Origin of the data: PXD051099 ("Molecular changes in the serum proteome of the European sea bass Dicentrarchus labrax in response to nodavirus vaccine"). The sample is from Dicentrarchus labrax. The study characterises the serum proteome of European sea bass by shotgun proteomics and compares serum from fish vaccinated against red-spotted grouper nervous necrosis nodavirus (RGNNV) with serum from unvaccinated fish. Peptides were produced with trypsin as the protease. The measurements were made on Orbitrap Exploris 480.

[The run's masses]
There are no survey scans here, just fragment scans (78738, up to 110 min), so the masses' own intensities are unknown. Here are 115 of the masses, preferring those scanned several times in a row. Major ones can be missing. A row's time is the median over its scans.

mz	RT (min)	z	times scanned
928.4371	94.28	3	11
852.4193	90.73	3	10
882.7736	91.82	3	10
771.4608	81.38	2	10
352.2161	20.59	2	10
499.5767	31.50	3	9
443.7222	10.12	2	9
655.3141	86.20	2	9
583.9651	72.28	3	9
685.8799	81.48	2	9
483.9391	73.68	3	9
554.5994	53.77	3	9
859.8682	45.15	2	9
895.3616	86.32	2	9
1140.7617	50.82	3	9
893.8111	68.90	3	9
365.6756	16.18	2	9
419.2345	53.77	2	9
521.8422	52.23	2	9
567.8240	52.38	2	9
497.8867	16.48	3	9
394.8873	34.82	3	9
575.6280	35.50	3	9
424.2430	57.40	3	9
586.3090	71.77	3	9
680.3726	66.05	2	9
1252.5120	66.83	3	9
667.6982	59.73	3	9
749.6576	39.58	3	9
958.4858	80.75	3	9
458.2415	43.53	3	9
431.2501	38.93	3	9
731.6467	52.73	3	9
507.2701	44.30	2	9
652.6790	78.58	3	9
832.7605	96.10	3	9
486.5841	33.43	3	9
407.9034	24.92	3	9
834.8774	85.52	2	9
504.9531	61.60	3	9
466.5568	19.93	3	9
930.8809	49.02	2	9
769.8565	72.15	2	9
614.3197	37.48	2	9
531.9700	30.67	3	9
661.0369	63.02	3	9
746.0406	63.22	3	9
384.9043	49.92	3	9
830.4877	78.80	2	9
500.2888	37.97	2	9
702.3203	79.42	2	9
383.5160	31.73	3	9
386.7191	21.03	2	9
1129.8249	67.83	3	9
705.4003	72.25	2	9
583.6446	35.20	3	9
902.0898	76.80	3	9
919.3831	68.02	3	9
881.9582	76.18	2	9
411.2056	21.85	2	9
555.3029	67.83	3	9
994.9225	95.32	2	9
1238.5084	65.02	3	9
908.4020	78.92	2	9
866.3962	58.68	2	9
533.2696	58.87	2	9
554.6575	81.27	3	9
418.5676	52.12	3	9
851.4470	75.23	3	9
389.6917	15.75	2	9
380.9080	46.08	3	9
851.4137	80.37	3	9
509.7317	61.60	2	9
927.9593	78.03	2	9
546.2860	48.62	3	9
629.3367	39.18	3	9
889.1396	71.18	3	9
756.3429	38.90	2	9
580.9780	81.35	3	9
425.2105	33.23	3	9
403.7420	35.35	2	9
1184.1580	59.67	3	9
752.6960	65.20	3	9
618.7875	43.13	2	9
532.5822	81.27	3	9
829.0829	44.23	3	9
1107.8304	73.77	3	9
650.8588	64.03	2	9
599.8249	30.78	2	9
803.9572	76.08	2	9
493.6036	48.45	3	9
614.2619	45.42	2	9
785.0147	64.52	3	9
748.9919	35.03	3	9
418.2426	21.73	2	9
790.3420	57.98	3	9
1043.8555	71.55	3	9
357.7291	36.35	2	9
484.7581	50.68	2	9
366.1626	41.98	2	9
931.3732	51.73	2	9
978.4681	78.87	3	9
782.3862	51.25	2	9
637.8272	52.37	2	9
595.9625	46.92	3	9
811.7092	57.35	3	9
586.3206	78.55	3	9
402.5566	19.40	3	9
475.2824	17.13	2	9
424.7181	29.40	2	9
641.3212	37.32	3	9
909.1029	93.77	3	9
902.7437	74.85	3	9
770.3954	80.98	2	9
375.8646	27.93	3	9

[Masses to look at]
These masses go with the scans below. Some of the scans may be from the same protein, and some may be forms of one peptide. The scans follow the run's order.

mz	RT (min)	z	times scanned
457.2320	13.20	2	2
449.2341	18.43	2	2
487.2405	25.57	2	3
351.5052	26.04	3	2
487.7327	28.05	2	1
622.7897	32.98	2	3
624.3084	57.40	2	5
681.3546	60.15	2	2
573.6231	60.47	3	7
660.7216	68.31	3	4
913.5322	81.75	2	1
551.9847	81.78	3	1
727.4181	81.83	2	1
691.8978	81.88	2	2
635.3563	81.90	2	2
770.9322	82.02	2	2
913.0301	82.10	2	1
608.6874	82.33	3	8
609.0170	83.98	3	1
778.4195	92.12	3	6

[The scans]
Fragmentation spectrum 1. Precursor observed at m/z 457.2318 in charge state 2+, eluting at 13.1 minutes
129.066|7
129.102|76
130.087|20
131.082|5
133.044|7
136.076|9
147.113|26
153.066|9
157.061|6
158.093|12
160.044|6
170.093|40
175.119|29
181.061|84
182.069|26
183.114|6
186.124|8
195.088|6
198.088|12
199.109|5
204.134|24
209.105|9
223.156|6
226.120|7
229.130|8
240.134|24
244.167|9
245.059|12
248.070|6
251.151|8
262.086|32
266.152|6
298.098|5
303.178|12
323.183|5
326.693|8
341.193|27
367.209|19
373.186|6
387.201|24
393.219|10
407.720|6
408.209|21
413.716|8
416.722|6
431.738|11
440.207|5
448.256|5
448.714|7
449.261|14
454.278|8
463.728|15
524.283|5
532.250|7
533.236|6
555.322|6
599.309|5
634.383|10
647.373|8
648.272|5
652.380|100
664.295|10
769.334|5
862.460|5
First choice: NM[Oxidation]PTIHGK
How sure: near certain
From: Vitellogenin domain-containing protein (apobb.1, A0A8C4GX89)
What each peak is: 147.113 (y(1)), 204.134 (y(2)), 341.193 (y(3)), 454.278 (y(4)), 555.322 (y(5)), 652.380 (y(6)), 326.693 (y(6)++), 262.086 (b(2)), 129.102 (y(1)-H2O), 130.087 (y(1)-NH3), 186.124 (y(2)-H2O), 323.183 (y(3)-H2O), 198.088 (b(2)-CH4SO), 245.059 (b(2)-NH3), 448.714 (precursor-NH3++)

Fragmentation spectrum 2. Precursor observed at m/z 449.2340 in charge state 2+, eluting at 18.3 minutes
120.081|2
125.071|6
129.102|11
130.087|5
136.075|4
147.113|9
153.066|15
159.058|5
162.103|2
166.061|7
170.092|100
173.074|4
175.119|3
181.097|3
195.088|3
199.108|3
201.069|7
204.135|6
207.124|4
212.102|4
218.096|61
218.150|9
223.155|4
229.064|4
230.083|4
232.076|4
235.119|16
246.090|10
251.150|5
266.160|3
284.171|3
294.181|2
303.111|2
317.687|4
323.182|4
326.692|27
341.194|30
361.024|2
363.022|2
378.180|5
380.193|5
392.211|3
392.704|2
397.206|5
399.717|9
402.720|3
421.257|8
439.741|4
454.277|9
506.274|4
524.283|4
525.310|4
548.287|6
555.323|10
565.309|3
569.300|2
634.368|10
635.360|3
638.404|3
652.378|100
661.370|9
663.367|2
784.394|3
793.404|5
Against scan 1, this peptide measures about 16.00 Da lighter. The peaks in common include scan 1's y(1), y(2), y(3), y(4), y(5), y(6) and y(6)++. Shifted by that mass: scan 1's b(2) to 246.090.
First choice: NMPTIHGK
How sure: near certain
From: Vitellogenin domain-containing protein (apobb.1, A0A8C4GX89)
What each peak is: 147.113 (y(1)), 204.135 (y(2)), 341.194 (y(3)), 454.277 (y(4)), 555.323 (y(5)), 652.378 (y(6)), 326.692 (y(6)++), 392.211 (y(7)++), 246.090 (b(2)), 129.102 (y(1)-H2O), 130.087 (y(1)-NH3), 323.182 (y(3)-H2O), 634.368 (y(6)-H2O), 317.687 (y(6)-H2O++), 229.064 (b(2)-NH3), 218.096 (a(2)), 181.097 (internal PT-H2O), 195.088 (internal HG), 199.108 (internal PT), 223.155 (internal IH-CO), 251.150 (internal IH), 506.274 (internal PTIHG)

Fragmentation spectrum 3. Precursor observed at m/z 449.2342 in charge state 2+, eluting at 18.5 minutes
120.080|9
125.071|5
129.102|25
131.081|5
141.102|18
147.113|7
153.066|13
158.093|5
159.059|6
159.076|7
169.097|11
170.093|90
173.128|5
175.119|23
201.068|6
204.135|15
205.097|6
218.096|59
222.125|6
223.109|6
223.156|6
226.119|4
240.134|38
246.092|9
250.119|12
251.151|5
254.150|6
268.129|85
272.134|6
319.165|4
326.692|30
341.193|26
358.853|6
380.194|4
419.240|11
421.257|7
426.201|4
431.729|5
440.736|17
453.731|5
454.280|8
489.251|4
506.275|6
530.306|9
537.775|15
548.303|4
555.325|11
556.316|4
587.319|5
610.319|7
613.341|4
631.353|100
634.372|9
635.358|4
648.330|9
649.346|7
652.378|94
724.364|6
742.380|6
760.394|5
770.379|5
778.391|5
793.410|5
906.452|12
The same precursor as scan 2 and at about the same time. Recurring here: scan 2's b(2), y(1), y(2), y(3), y(4), y(5), y(6) and y(6)++.
First choice: NMPTIHGK
How sure: near certain
From: Vitellogenin domain-containing protein (apobb.1, A0A8C4GX89)
What each peak is: 147.113 (y(1)), 204.135 (y(2)), 341.193 (y(3)), 454.280 (y(4)), 555.325 (y(5)), 652.378 (y(6)), 326.692 (y(6)++), 246.092 (b(2)), 129.102 (y(1)-H2O), 634.372 (y(6)-H2O), 635.358 (y(6)-NH3), 218.096 (a(2)), 506.275 (internal PTIHG)

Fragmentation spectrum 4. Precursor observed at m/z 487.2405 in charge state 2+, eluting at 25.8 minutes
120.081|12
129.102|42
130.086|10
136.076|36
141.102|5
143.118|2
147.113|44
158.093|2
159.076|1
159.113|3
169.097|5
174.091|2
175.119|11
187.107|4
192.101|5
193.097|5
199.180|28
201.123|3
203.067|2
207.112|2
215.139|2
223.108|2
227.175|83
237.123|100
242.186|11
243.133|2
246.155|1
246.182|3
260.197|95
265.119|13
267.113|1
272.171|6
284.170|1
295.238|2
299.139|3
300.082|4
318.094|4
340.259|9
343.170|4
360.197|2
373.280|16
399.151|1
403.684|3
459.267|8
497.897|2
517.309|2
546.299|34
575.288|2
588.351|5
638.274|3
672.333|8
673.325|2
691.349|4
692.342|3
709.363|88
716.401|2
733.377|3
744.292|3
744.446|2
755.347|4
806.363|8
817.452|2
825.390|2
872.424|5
First choice: TYYSVNAR
How sure: near certain
From: Vitellogenin domain-containing protein (apobb.1, A0A8C4GX89)
What each peak is: 175.119 (y(1)), 246.155 (y(2)), 360.197 (y(3)), 459.267 (y(4)), 546.299 (y(5)), 709.363 (y(6)), 872.424 (y(7)), 265.119 (b(2)), 158.093 (y(1)-NH3), 343.170 (y(3)-NH3), 691.349 (y(6)-H2O), 692.342 (y(6)-NH3), 237.123 (a(2)), 136.076 (Imm-Y)

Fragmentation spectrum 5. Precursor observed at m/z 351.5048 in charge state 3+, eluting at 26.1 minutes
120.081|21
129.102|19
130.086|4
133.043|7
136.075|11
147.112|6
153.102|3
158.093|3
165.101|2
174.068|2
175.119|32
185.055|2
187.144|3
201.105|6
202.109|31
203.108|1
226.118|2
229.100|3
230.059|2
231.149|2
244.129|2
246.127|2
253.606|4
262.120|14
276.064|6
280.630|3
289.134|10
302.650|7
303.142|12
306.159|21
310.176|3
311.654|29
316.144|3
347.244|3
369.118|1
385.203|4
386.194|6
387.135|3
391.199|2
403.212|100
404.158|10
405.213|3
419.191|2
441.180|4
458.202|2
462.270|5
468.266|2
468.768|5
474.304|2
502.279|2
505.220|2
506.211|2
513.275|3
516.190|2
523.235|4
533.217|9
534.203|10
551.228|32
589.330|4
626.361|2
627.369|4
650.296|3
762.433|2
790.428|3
First choice: C[Carbamidomethyl]DKFVPMR
How sure: near certain
From: Vitellogenin domain-containing protein (apobb.1, A0A8C4GX89)
What each peak is: 175.119 (y(1)), 306.159 (y(2)), 403.212 (y(3)), 202.109 (y(3)++), 502.279 (y(4)), 276.064 (b(2)), 404.158 (b(3)), 551.228 (b(4)), 650.296 (b(5)), 158.093 (y(1)-NH3), 289.134 (y(2)-NH3), 385.203 (y(3)-H2O), 387.135 (b(3)-NH3), 533.217 (b(4)-H2O), 534.203 (b(4)-NH3), 133.043 (a(1)), 523.235 (a(4)), 201.105 (internal PM-CO), 229.100 (internal PM), 244.129 (internal DK), 391.199 (internal DKF), 120.081 (Imm-F)

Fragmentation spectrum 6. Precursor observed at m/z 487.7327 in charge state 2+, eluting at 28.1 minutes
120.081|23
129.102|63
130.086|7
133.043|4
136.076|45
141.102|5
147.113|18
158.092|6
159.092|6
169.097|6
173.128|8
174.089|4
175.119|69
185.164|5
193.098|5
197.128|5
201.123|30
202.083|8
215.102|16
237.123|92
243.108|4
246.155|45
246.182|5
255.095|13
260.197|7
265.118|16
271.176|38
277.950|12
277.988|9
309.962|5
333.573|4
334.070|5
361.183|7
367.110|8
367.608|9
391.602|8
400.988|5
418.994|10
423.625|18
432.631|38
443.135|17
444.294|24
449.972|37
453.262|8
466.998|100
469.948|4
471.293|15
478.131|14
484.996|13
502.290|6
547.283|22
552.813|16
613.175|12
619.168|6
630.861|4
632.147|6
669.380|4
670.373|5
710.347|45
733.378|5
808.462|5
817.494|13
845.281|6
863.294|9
Against scan 4, the neutral mass is about 0.98 Da heavier. The peaks in common include scan 4's b(2), y(1) and y(2). Moved by the same mass: scan 4's y(3) to 361.183, y(5) to 547.283, y(6) to 710.347.
First choice: TYYSVN[Deamidated]AR
How sure: near certain
From: Vitellogenin domain-containing protein (apobb.1, A0A8C4GX89)
What each peak is: 175.119 (y(1)), 246.155 (y(2)), 361.183 (y(3)), 547.283 (y(5)), 710.347 (y(6)), 265.118 (b(2)), 158.092 (y(1)-NH3), 237.123 (a(2)), 136.076 (Imm-Y)

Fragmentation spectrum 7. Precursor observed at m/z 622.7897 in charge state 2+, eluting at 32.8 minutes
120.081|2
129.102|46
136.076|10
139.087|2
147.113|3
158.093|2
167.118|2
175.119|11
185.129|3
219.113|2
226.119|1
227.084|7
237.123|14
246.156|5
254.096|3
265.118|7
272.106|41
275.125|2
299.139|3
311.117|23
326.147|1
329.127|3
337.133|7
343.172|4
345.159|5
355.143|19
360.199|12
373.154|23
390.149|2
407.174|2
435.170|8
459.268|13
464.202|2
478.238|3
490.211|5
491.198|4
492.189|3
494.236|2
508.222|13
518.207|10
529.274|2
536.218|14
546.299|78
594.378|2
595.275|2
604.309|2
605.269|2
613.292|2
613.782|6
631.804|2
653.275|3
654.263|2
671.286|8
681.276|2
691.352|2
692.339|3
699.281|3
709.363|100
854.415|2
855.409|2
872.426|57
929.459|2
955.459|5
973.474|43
Relative to scan 4, the neutral mass is about 271.10 Da heavier. Recurring here: that scan's y(1), y(2), y(3), y(4), y(5), y(6) and y(7). Moved by the same mass: that scan's b(2) to 536.218 (b(4) here).
First choice: C[Pyro-carbamidomethyl]KTYYSVNAR
How sure: likely
From: Vitellogenin domain-containing protein (apobb.1, A0A8C4GX89), if the peptide is right
What each peak is: 175.119 (y(1)), 246.156 (y(2)), 360.199 (y(3)), 459.268 (y(4)), 546.299 (y(5)), 709.363 (y(6)), 872.426 (y(7)), 973.474 (y(8)), 272.106 (b(2)), 373.154 (b(3)), 536.218 (b(4)), 699.281 (b(5)), 158.093 (y(1)-NH3), 343.172 (y(3)-NH3), 529.274 (y(5)-NH3), 691.352 (y(6)-H2O), 692.339 (y(6)-NH3), 854.415 (y(7)-H2O), 955.459 (y(8)-H2O), 478.238 (y(8)-H2O++), 254.096 (b(2)-H2O), 355.143 (b(3)-H2O), 518.207 (b(4)-H2O), 681.276 (b(5)-H2O), 345.159 (a(3)), 508.222 (a(4)), 671.286 (a(5)), 613.782 (precursor-H2O++), 237.123 (internal TY-CO), 265.118 (internal TY), 136.076 (Imm-Y)

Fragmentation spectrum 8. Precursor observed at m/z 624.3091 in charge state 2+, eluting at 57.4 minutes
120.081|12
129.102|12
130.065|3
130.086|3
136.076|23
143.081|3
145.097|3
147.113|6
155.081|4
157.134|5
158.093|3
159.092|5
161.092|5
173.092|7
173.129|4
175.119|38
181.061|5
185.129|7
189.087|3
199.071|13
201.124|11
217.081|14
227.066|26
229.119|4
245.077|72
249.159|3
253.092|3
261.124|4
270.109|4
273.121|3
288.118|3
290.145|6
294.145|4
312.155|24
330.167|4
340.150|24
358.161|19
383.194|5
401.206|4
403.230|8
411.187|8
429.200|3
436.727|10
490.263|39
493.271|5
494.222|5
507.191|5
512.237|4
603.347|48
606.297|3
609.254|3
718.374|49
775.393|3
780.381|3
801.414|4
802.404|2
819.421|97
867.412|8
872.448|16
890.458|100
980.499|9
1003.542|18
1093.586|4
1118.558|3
First choice: EDIATDISLDR
How sure: near certain
From: Vitellogenin domain-containing protein (apobb.1, A0A8C4GX89)
What each peak is: 175.119 (y(1)), 290.145 (y(2)), 403.230 (y(3)), 490.263 (y(4)), 603.347 (y(5)), 718.374 (y(6)), 819.421 (y(7)), 890.458 (y(8)), 1003.542 (y(9)), 245.077 (b(2)), 358.161 (b(3)), 429.200 (b(4)), 158.093 (y(1)-NH3), 273.121 (y(2)-NH3), 801.414 (y(7)-H2O), 401.206 (y(7)-H2O++), 872.448 (y(8)-H2O), 436.727 (y(8)-H2O++), 493.271 (y(9)-H2O++), 227.066 (b(2)-H2O), 340.150 (b(3)-H2O), 411.187 (b(4)-H2O), 512.237 (b(5)-H2O), 217.081 (a(2)), 330.167 (a(3)), 145.097 (internal AT-CO), 155.081 (internal AT-H2O), 157.134 (internal IA-CO), 173.092 (internal AT), 173.129 (internal IS-CO), 185.129 (internal IA), 201.124 (internal IS), 229.119 (internal DI), 270.109 (internal ATD-H2O), 288.118 (internal ATD)

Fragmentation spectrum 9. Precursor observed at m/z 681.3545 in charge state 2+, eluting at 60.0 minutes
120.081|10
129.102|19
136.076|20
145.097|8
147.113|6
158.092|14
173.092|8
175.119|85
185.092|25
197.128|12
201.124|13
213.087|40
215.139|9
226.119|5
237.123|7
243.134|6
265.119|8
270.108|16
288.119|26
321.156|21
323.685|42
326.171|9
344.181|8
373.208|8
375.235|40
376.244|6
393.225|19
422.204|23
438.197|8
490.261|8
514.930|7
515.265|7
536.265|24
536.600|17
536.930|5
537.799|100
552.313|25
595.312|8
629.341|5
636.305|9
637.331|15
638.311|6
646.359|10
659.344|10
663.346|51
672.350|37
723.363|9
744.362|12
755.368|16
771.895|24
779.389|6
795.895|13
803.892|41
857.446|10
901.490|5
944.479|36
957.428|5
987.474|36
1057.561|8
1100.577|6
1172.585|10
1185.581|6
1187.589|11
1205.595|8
First choice: ATDISLDRDLSR
How sure: near certain
From: Vitellogenin domain-containing protein (apobb.1, A0A8C4GX89)
What each peak is: 175.119 (y(1)), 375.235 (y(3)), 490.261 (y(4)), 646.359 (y(5)), 537.799 (y(9)++), 595.312 (y(10)++), 173.092 (b(2)), 288.119 (b(3)), 987.474 (b(9)), 1187.589 (b(11)), 158.092 (y(1)-NH3), 629.341 (y(5)-NH3), 744.362 (y(6)-NH3), 857.446 (y(7)-NH3), 944.479 (y(8)-NH3), 1057.561 (y(9)-NH3), 1172.585 (y(10)-NH3), 270.108 (b(3)-H2O), 145.097 (a(2)), 672.350 (precursor-H2O++), 201.124 (internal IS)

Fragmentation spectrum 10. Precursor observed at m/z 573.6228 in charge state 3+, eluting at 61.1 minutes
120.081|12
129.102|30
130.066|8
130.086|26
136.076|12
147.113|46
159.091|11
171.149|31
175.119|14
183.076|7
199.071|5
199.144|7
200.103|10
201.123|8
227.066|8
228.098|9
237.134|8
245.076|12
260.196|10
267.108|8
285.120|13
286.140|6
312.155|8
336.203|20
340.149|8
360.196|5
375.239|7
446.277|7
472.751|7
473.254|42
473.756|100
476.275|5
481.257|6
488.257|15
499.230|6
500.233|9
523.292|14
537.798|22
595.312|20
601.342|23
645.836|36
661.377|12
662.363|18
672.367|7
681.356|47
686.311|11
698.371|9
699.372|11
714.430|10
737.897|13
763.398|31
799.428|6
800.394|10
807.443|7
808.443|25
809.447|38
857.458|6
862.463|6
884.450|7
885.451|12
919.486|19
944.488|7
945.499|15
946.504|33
Against scan 9, the neutral mass is about 357.15 Da heavier. The peaks in common include scan 9's y(1), y(3), y(9)++ and y(10)++.
First choice: EDIATDISLDRDLSR
How sure: near certain
From: Vitellogenin domain-containing protein (apobb.1, A0A8C4GX89)
What each peak is: 175.119 (y(1)), 375.239 (y(3)), 481.257 (y(8)++), 537.798 (y(9)++), 595.312 (y(10)++), 645.836 (y(11)++), 681.356 (y(12)++), 737.897 (y(13)++), 245.076 (b(2)), 944.488 (y(8)-NH3), 227.066 (b(2)-H2O), 340.149 (b(3)-H2O)

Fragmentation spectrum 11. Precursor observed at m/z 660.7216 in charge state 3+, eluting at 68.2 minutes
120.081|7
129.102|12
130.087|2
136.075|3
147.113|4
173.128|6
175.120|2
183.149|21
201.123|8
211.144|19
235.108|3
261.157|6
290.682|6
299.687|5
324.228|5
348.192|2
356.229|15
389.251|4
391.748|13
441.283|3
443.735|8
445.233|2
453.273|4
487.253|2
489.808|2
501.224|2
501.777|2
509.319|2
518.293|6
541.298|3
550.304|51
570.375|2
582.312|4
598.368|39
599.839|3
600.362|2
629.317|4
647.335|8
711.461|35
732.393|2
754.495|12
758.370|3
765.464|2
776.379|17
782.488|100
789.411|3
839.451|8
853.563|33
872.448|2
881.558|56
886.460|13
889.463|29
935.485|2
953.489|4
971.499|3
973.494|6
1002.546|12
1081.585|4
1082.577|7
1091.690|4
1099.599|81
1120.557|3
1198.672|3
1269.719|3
First choice: RGIISALAVPLLEEEKNK
How sure: near certain
From: Vitellogenin domain-containing protein (apobb.1, A0A8C4GX89)
What each peak is: 147.113 (y(1)), 261.157 (y(2)), 389.251 (y(3)), 518.293 (y(4)), 647.335 (y(5)), 776.379 (y(6)), 889.463 (y(7)), 445.233 (y(7)++), 1002.546 (y(8)), 501.777 (y(8)++), 1099.599 (y(9)), 550.304 (y(9)++), 1198.672 (y(10)), 599.839 (y(10)++), 598.368 (b(6)), 299.687 (b(6)++), 356.229 (b(7)++), 782.488 (b(8)), 391.748 (b(8)++), 881.558 (b(9)), 441.283 (b(9)++), 489.808 (b(10)++), 1091.690 (b(11)), 129.102 (y(1)-H2O), 130.087 (y(1)-NH3), 758.370 (y(6)-H2O), 1081.585 (y(9)-H2O), 1082.577 (y(9)-NH3), 541.298 (y(9)-H2O++), 509.319 (b(5)-H2O), 290.682 (b(6)-H2O++), 765.464 (b(8)-NH3), 570.375 (a(6)), 754.495 (a(8)), 853.563 (a(9)), 173.128 (internal IS-CO), 183.149 (internal PL-CO), 201.123 (internal IS), 211.144 (internal PL), 324.228 (internal PLL), 453.273 (internal PLLE), 582.312 (internal PLLEE)

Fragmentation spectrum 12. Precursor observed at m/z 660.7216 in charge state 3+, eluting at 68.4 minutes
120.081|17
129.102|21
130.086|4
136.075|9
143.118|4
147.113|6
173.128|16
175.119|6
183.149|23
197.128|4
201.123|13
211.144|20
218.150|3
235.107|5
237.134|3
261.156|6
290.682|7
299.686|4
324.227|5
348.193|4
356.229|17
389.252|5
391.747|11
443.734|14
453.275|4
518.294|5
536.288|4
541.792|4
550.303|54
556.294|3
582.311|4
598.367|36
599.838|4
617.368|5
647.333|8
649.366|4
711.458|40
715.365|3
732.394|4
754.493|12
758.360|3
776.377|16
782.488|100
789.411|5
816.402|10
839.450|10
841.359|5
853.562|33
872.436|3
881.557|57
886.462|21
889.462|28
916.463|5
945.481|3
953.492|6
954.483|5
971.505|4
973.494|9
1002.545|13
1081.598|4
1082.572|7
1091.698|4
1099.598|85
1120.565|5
The same precursor as scan 11 and at about the same time. The peaks in common include that scan's y(4), y(5), y(6), y(7), y(8), y(9), y(9)++ and y(10)++.
First choice: RGIISALAVPLLEEEKNK
How sure: near certain
From: Vitellogenin domain-containing protein (apobb.1, A0A8C4GX89)
What each peak is: 147.113 (y(1)), 261.156 (y(2)), 389.252 (y(3)), 518.294 (y(4)), 647.333 (y(5)), 776.377 (y(6)), 889.462 (y(7)), 1002.545 (y(8)), 1099.598 (y(9)), 550.303 (y(9)++), 599.838 (y(10)++), 598.367 (b(6)), 299.686 (b(6)++), 711.458 (b(7)), 356.229 (b(7)++), 782.488 (b(8)), 391.747 (b(8)++), 881.557 (b(9)), 1091.698 (b(11)), 129.102 (y(1)-H2O), 130.086 (y(1)-NH3), 758.360 (y(6)-H2O), 872.436 (y(7)-NH3), 1081.598 (y(9)-H2O), 1082.572 (y(9)-NH3), 541.792 (y(9)-NH3++), 290.682 (b(6)-H2O++), 754.493 (a(8)), 853.562 (a(9)), 173.128 (internal IS-CO), 183.149 (internal PL-CO), 197.128 (internal VP), 201.123 (internal IS), 211.144 (internal PL), 324.227 (internal PLL), 582.311 (internal PLLEE)

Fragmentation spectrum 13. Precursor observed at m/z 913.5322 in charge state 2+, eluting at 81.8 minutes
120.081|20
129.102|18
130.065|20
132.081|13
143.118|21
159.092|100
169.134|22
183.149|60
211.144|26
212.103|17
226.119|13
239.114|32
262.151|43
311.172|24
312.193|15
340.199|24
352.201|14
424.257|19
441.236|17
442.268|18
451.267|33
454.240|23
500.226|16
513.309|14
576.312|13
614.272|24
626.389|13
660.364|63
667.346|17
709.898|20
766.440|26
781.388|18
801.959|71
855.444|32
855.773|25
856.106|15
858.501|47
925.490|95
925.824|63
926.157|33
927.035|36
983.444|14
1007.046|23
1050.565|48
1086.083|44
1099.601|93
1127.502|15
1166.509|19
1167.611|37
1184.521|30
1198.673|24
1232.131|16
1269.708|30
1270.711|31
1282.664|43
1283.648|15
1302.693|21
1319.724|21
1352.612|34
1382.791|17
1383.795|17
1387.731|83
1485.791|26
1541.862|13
First choice: GIISALAVPLLEEEKNK via the M+2 peak
How sure: likely
From: Vitellogenin domain-containing protein (apobb.1, A0A8C4GX89), if the peptide is right
What each peak is: 1099.601 (y(9)), 1198.673 (y(10)), 1269.708 (y(11)), 1382.791 (y(12)), 442.268 (b(5)), 626.389 (b(7)), 129.102 (y(1)-H2O), 424.257 (b(5)-H2O), 143.118 (a(2)), 1270.711 (y(11) isotope), 1383.795 (y(12) isotope)

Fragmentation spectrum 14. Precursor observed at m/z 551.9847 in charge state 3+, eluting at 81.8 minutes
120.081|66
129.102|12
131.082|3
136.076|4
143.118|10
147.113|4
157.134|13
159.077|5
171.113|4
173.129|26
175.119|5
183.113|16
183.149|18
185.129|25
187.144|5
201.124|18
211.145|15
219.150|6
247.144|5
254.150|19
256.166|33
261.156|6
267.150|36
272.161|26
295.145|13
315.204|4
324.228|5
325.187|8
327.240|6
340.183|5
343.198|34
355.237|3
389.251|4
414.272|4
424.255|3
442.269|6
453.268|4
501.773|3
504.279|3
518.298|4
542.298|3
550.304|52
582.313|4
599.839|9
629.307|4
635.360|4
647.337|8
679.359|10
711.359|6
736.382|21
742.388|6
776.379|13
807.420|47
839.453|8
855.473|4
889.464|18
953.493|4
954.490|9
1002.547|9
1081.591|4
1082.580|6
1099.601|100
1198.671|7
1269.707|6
Against scan 11, this peptide measures about 326.21 Da lighter. Recurring here: scan 11's y(6), y(7), y(8), y(8)++, y(9), y(9)++, y(10) and y(10)++. Shifted by that mass: that scan's b(6) to 272.161 (b(3) here).
First choice: ISALAVPLLEEEKNK
How sure: near certain
From: Vitellogenin domain-containing protein (apobb.1, A0A8C4GX89)
What each peak is: 147.113 (y(1)), 261.156 (y(2)), 131.082 (y(2)++), 389.251 (y(3)), 518.298 (y(4)), 647.337 (y(5)), 776.379 (y(6)), 889.464 (y(7)), 1002.547 (y(8)), 501.773 (y(8)++), 1099.601 (y(9)), 550.304 (y(9)++), 1198.671 (y(10)), 599.839 (y(10)++), 1269.707 (y(11)), 635.360 (y(11)++), 201.124 (b(2)), 272.161 (b(3)), 129.102 (y(1)-H2O), 1081.591 (y(9)-H2O), 1082.580 (y(9)-NH3), 183.113 (b(2)-H2O), 254.150 (b(3)-H2O), 173.129 (a(2)), 143.118 (internal AV-CO), 157.134 (internal AL-CO), 159.077 (internal SA), 171.113 (internal AV), 183.149 (internal PL-CO), 185.129 (internal AL), 211.145 (internal PL), 256.166 (internal ALA), 324.228 (internal PLL), 343.198 (internal SALA), 355.237 (internal ALAV), 453.268 (internal PLLE), 582.313 (internal PLLEE), 711.359 (internal PLLEEE)

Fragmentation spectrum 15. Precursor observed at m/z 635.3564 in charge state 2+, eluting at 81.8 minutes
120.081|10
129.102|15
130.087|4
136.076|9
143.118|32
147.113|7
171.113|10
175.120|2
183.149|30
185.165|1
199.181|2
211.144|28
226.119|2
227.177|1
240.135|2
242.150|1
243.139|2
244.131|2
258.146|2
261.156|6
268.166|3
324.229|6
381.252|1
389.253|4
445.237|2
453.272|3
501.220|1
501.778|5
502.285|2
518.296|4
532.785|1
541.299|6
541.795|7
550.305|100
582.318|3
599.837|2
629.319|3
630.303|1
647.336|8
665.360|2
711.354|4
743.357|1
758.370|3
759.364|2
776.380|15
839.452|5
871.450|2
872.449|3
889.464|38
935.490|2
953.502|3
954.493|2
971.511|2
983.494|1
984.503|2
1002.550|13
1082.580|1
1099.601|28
Relative to scan 14, this peptide measures about 384.23 Da lighter. Recurring here: that scan's y(5), y(6), y(7), y(8), y(8)++, y(9), y(9)++ and y(10)++.
First choice: AVPLLEEEKNK
How sure: near certain
From: Vitellogenin domain-containing protein (apobb.1, A0A8C4GX89)
What each peak is: 147.113 (y(1)), 261.156 (y(2)), 389.253 (y(3)), 518.296 (y(4)), 647.336 (y(5)), 776.380 (y(6)), 889.464 (y(7)), 445.237 (y(7)++), 1002.550 (y(8)), 501.778 (y(8)++), 1099.601 (y(9)), 550.305 (y(9)++), 599.837 (y(10)++), 171.113 (b(2)), 268.166 (b(3)), 381.252 (b(4)), 129.102 (y(1)-H2O), 130.087 (y(1)-NH3), 244.131 (y(2)-NH3), 758.370 (y(6)-H2O), 871.450 (y(7)-H2O), 1082.580 (y(9)-NH3), 541.299 (y(9)-H2O++), 541.795 (y(9)-NH3++), 143.118 (a(2)), 183.149 (internal PL-CO), 199.181 (internal LL-CO), 211.144 (internal PL), 227.177 (internal LL), 240.135 (internal EK-H2O), 258.146 (internal EK), 324.229 (internal PLL), 453.272 (internal PLLE), 501.220 (internal LEEE), 582.318 (internal PLLEE), 711.354 (internal PLLEEE)

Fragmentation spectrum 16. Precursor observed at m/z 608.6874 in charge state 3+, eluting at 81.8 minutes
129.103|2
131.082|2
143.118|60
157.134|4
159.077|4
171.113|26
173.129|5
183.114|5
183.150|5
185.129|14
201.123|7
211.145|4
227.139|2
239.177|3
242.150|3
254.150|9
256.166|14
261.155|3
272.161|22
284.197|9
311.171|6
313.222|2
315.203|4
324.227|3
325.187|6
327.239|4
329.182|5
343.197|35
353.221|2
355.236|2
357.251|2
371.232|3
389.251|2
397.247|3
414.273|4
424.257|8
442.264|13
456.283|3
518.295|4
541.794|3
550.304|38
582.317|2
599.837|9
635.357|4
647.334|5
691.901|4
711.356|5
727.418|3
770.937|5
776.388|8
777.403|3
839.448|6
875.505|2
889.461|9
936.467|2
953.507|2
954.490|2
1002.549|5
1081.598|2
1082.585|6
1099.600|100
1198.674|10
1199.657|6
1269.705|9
Relative to scan 11, the neutral mass is about 156.10 Da lighter. Shared peaks include that scan's y(5), y(6), y(7), y(8), y(9), y(9)++, y(10) and y(10)++. Moved by the same mass: that scan's b(6) to 442.264 (b(5) here).
First choice: GIISALAVPLLEEEKNK
How sure: near certain
From: Vitellogenin domain-containing protein (apobb.1, A0A8C4GX89)
What each peak is: 261.155 (y(2)), 131.082 (y(2)++), 389.251 (y(3)), 518.295 (y(4)), 647.334 (y(5)), 776.388 (y(6)), 889.461 (y(7)), 1002.549 (y(8)), 1099.600 (y(9)), 550.304 (y(9)++), 1198.674 (y(10)), 599.837 (y(10)++), 1269.705 (y(11)), 635.357 (y(11)++), 691.901 (y(12)++), 727.418 (y(13)++), 770.937 (y(14)++), 171.113 (b(2)), 284.197 (b(3)), 371.232 (b(4)), 442.264 (b(5)), 129.103 (y(1)-H2O), 1081.598 (y(9)-H2O), 1082.585 (y(9)-NH3), 541.794 (y(9)-NH3++), 875.505 (y(16)-NH3++), 353.221 (b(4)-H2O), 424.257 (b(5)-H2O), 143.118 (a(2)), 414.273 (a(5)), 157.134 (internal AL-CO), 159.077 (internal SA), 173.129 (internal IS-CO), 183.114 (internal IS-H2O), 183.150 (internal PL-CO), 185.129 (internal AL), 201.123 (internal IS), 211.145 (internal PL), 254.150 (internal ISA-H2O), 256.166 (internal ALA), 272.161 (internal ISA), 324.227 (internal PLL), 343.197 (internal SALA), 355.236 (internal ALAV), 582.317 (internal PLLEE), 711.356 (internal PLLEEE)

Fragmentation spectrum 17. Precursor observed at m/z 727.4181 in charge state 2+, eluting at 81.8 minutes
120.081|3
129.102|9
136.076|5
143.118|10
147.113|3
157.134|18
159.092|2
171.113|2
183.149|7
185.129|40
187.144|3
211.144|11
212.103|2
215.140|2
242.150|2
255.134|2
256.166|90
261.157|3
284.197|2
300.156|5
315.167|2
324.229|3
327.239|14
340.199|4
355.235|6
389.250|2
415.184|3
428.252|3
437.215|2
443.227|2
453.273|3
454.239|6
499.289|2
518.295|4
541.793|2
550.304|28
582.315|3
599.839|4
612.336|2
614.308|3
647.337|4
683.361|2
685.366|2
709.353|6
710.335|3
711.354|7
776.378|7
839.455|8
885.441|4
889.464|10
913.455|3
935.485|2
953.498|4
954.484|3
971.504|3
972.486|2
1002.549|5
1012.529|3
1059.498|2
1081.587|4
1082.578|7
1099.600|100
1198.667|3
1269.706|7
Against scan 15, this peptide measures about 184.12 Da heavier. Shared peaks include scan 15's y(4), y(5), y(6), y(7), y(8), y(9), y(9)++ and y(10)++. Moved by the same mass: scan 15's b(2) to 355.235 (b(4) here).
First choice: ALAVPLLEEEKNK
How sure: near certain
From: Vitellogenin domain-containing protein (apobb.1, A0A8C4GX89)
What each peak is: 147.113 (y(1)), 261.157 (y(2)), 389.250 (y(3)), 518.295 (y(4)), 647.337 (y(5)), 776.378 (y(6)), 889.464 (y(7)), 1002.549 (y(8)), 1099.600 (y(9)), 550.304 (y(9)++), 1198.667 (y(10)), 599.839 (y(10)++), 1269.706 (y(11)), 185.129 (b(2)), 256.166 (b(3)), 355.235 (b(4)), 129.102 (y(1)-H2O), 1081.587 (y(9)-H2O), 1082.578 (y(9)-NH3), 541.793 (y(9)-NH3++), 157.134 (a(2)), 327.239 (a(4)), 143.118 (internal AV-CO), 171.113 (internal AV), 183.149 (internal PL-CO), 211.144 (internal PL), 284.197 (internal LAV), 324.229 (internal PLL), 453.273 (internal PLLE), 582.315 (internal PLLEE), 711.354 (internal PLLEEE)

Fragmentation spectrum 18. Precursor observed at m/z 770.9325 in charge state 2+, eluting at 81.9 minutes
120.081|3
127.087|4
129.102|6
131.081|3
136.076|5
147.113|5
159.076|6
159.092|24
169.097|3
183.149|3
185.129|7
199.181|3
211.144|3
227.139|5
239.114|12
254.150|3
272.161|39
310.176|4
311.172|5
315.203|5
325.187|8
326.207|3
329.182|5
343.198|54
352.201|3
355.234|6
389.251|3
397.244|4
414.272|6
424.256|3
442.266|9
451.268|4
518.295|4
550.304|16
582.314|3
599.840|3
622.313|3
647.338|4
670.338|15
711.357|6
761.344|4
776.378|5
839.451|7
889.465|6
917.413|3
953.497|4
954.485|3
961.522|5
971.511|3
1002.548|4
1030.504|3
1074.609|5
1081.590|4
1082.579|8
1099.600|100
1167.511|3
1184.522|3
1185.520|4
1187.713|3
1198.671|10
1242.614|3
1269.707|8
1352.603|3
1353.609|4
Relative to scan 17, the neutral mass is about 87.03 Da heavier. Recurring here: scan 17's y(6), y(7), y(8), y(9), y(9)++, y(10), y(10)++ and y(11). Shifted by that mass: that scan's b(2) to 272.161 (b(3) here), b(3) to 343.198 (b(4) here), b(4) to 442.266 (b(5) here).
First choice: SALAVPLLEEEKNK
How sure: near certain
From: Vitellogenin domain-containing protein (apobb.1, A0A8C4GX89)
What each peak is: 147.113 (y(1)), 389.251 (y(3)), 518.295 (y(4)), 647.338 (y(5)), 776.378 (y(6)), 889.465 (y(7)), 1002.548 (y(8)), 1099.600 (y(9)), 550.304 (y(9)++), 1198.671 (y(10)), 599.840 (y(10)++), 1269.707 (y(11)), 159.076 (b(2)), 272.161 (b(3)), 343.198 (b(4)), 442.266 (b(5)), 129.102 (y(1)-H2O), 1081.590 (y(9)-H2O), 1082.579 (y(9)-NH3), 254.150 (b(3)-H2O), 325.187 (b(4)-H2O), 424.256 (b(5)-H2O), 131.081 (a(2)), 315.203 (a(4)), 414.272 (a(5)), 183.149 (internal PL-CO), 185.129 (internal AL), 211.144 (internal PL), 355.234 (internal ALAV), 582.314 (internal PLLEE), 711.357 (internal PLLEEE)

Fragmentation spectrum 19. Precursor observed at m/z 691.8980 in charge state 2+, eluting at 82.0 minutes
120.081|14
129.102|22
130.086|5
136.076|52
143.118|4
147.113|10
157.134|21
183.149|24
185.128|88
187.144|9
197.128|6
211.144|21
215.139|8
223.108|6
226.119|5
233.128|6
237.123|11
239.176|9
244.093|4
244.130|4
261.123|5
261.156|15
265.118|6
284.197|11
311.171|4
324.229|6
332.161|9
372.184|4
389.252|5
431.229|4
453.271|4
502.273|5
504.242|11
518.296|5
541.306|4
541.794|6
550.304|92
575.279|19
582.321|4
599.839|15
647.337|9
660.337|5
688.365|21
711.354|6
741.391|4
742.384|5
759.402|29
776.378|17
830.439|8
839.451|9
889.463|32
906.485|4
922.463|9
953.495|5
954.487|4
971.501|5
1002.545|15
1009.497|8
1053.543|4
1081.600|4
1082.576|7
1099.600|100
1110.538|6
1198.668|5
Against scan 17, this peptide measures about 71.04 Da lighter. The peaks in common include that scan's y(5), y(6), y(7), y(8), y(9), y(9)++, y(10) and y(10)++. Shifted by that mass: that scan's b(3) to 185.128 (b(2) here), b(4) to 284.197 (b(3) here).
First choice: LAVPLLEEEKNK
How sure: near certain
From: Vitellogenin domain-containing protein (apobb.1, A0A8C4GX89)
What each peak is: 147.113 (y(1)), 261.156 (y(2)), 389.252 (y(3)), 518.296 (y(4)), 647.337 (y(5)), 776.378 (y(6)), 889.463 (y(7)), 1002.545 (y(8)), 1099.600 (y(9)), 550.304 (y(9)++), 1198.668 (y(10)), 599.839 (y(10)++), 185.128 (b(2)), 284.197 (b(3)), 129.102 (y(1)-H2O), 130.086 (y(1)-NH3), 244.130 (y(2)-NH3), 1082.576 (y(9)-NH3), 541.794 (y(9)-NH3++), 157.134 (a(2)), 183.149 (internal PL-CO), 197.128 (internal VP), 211.144 (internal PL), 324.229 (internal PLL), 453.271 (internal PLLE), 711.354 (internal PLLEEE)

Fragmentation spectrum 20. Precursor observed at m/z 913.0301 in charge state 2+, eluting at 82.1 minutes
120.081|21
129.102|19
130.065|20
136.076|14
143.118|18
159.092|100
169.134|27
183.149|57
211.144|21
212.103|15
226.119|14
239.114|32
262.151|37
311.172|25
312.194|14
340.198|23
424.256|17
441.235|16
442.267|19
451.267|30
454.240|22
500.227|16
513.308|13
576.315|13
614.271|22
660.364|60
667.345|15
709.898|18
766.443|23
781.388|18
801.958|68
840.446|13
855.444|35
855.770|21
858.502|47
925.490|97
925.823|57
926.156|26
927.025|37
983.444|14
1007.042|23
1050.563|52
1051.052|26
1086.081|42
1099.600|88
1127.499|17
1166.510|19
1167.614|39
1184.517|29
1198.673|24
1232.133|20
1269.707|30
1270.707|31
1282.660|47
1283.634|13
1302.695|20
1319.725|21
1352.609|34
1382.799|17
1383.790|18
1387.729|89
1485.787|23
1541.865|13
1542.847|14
First choice: GIISALAVPLLEEEKNK via the M+1 peak
How sure: likely
From: Vitellogenin domain-containing protein (apobb.1, A0A8C4GX89), if the peptide is right
What each peak is: 1099.600 (y(9)), 1198.673 (y(10)), 1269.707 (y(11)), 1382.799 (y(12)), 442.267 (b(5)), 129.102 (y(1)-H2O), 424.256 (b(5)-H2O), 143.118 (a(2)), 1270.707 (y(11) isotope)

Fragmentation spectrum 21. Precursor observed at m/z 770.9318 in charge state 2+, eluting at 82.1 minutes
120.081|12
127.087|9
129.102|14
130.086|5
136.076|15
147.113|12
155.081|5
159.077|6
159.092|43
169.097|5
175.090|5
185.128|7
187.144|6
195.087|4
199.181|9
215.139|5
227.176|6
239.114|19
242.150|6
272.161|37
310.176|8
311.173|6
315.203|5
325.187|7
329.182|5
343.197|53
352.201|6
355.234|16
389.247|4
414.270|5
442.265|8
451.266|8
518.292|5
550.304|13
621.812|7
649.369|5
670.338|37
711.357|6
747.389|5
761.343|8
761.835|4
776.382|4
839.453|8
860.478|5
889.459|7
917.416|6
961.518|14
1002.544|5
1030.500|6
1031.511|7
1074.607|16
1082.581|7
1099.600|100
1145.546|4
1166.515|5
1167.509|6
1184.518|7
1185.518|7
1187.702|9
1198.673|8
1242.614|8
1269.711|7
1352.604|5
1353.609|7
Same precursor as scan 18 and at about the same time. Recurring here: that scan's y(4), y(6), y(7), y(8), y(9), y(9)++, y(10) and y(11).
First choice: SALAVPLLEEEKNK
How sure: near certain
From: Vitellogenin domain-containing protein (apobb.1, A0A8C4GX89)
What each peak is: 147.113 (y(1)), 389.247 (y(3)), 518.292 (y(4)), 776.382 (y(6)), 889.459 (y(7)), 1002.544 (y(8)), 1099.600 (y(9)), 550.304 (y(9)++), 1198.673 (y(10)), 1269.711 (y(11)), 159.077 (b(2)), 272.161 (b(3)), 343.197 (b(4)), 442.265 (b(5)), 129.102 (y(1)-H2O), 130.086 (y(1)-NH3), 1082.581 (y(9)-NH3), 325.187 (b(4)-H2O), 315.203 (a(4)), 414.270 (a(5)), 185.128 (internal AL), 199.181 (internal LL-CO), 227.176 (internal LL), 355.234 (internal ALAV), 711.357 (internal PLLEEE)

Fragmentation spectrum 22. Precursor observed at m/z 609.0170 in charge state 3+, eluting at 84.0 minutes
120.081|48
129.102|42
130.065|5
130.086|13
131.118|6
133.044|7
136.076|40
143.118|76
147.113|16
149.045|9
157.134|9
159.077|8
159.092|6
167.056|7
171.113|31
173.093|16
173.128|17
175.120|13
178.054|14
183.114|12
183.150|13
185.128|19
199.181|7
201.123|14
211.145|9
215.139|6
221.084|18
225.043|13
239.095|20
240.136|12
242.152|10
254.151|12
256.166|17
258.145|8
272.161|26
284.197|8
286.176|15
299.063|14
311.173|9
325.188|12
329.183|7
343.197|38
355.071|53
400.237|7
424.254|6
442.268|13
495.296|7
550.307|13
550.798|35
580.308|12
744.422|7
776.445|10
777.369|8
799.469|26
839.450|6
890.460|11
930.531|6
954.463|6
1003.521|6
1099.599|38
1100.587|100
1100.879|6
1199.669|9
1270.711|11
Compared with scan 16, the neutral mass is about 0.99 Da heavier. Shared peaks include that scan's b(2), b(3) and b(5). Shifted by that mass, divided by the ion's charge: scan 16's y(6) to 777.369, y(7) to 890.460, y(8) to 1003.521, y(9) to 1100.587, y(9)++ to 550.798.
First choice: GIISALAVPLLEEEKN[Deamidated]K
How sure: very likely
From: Vitellogenin domain-containing protein (apobb.1, A0A8C4GX89)
What each peak is: 147.113 (y(1)), 777.369 (y(6)), 890.460 (y(7)), 1003.521 (y(8)), 1100.587 (y(9)), 550.798 (y(9)++), 1199.669 (y(10)), 1270.711 (y(11)), 171.113 (b(2)), 284.197 (b(3)), 442.268 (b(5)), 129.102 (y(1)-H2O), 130.086 (y(1)-NH3), 424.254 (b(5)-H2O), 143.118 (a(2)), 254.151 (internal ISA-H2O), 256.166 (internal ALA), 272.161 (internal ISA), 343.197 (internal SALA)

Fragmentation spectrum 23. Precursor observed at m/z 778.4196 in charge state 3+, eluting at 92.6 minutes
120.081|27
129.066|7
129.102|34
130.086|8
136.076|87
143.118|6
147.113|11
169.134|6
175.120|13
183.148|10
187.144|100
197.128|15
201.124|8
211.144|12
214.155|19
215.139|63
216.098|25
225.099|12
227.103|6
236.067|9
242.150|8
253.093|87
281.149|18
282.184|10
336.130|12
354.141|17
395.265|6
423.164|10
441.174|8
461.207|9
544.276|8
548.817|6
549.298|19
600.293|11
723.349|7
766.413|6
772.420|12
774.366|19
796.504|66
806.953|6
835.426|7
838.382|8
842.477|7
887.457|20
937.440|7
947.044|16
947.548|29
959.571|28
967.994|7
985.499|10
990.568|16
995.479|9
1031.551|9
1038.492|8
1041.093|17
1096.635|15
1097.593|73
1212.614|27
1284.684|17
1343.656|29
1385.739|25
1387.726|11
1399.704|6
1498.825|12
First choice: DHTSPLALITGMHYPLAQLVR
How sure: near certain
From: Vitellogenin domain-containing protein (apobb.1, A0A8C4GX89)
What each peak is: 175.120 (y(1)), 796.504 (y(7)), 959.571 (y(8)), 1096.635 (y(9)), 548.817 (y(9)++), 1284.684 (y(11)), 1385.739 (y(12)), 1498.825 (y(13)), 947.044 (y(17)++), 990.568 (y(18)++), 1041.093 (y(19)++), 253.093 (b(2)), 354.141 (b(3)), 441.174 (b(4)), 835.426 (b(8)), 336.130 (b(3)-H2O), 423.164 (b(4)-H2O), 1031.551 (b(10)-H2O), 225.099 (a(2)), 772.420 (precursor-H2O+++), 282.184 (internal PLA), 395.265 (internal PLAL), 136.076 (Imm-Y), 947.548 (y(17)++ isotope)
Apparently also in the isolation window: TLMDPIITEYYAK (2+), giving 147.113 (y(1)), 215.139 (b(2)), 461.207 (b(4)), 544.276 (y(4)), 774.366 (y(6)), 887.457 (y(7)), 1097.593 (y(9)), 1212.614 (y(10)), 1343.656 (y(11))

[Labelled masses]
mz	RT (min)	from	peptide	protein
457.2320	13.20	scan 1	NM[Oxidation]PTIHGK	apobb.1
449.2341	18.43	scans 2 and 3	NMPTIHGK	apobb.1
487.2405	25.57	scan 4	TYYSVNAR	apobb.1
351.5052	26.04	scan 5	C[Carbamidomethyl]DKFVPMR	apobb.1
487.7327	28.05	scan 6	TYYSVN[Deamidated]AR	apobb.1
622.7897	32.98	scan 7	C[Pyro-carbamidomethyl]KTYYSVNAR (uncertain)	apobb.1, if the peptide is right
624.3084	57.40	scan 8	EDIATDISLDR	apobb.1
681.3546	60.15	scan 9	ATDISLDRDLSR	apobb.1
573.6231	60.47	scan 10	EDIATDISLDRDLSR	apobb.1
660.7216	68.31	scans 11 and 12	RGIISALAVPLLEEEKNK	apobb.1
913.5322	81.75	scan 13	GIISALAVPLLEEEKNK via the M+2 peak (uncertain)	apobb.1, if the peptide is right
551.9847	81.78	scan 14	ISALAVPLLEEEKNK	apobb.1
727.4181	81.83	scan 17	ALAVPLLEEEKNK	apobb.1
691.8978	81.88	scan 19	LAVPLLEEEKNK	apobb.1
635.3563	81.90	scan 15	AVPLLEEEKNK	apobb.1
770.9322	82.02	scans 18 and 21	SALAVPLLEEEKNK	apobb.1
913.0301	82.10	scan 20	GIISALAVPLLEEEKNK via the M+1 peak (uncertain)	apobb.1, if the peptide is right
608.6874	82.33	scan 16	GIISALAVPLLEEEKNK	apobb.1
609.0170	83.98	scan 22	GIISALAVPLLEEEKN[Deamidated]K	apobb.1
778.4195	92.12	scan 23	DHTSPLALITGMHYPLAQLVR	apobb.1

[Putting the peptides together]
- Scans 1, 2, 3, 4, 5, 6, 8, 9, 10, 11, 12, 14, 15, 16, 17, 18, 19, 21, 22 and 23: 14 peptides of Vitellogenin domain-containing protein (apobb.1, A0A8C4GX89). These scans cover residues 146-171 and 174-225 of its 3807 residues. Scans 7, 13 and 20 may belong here too.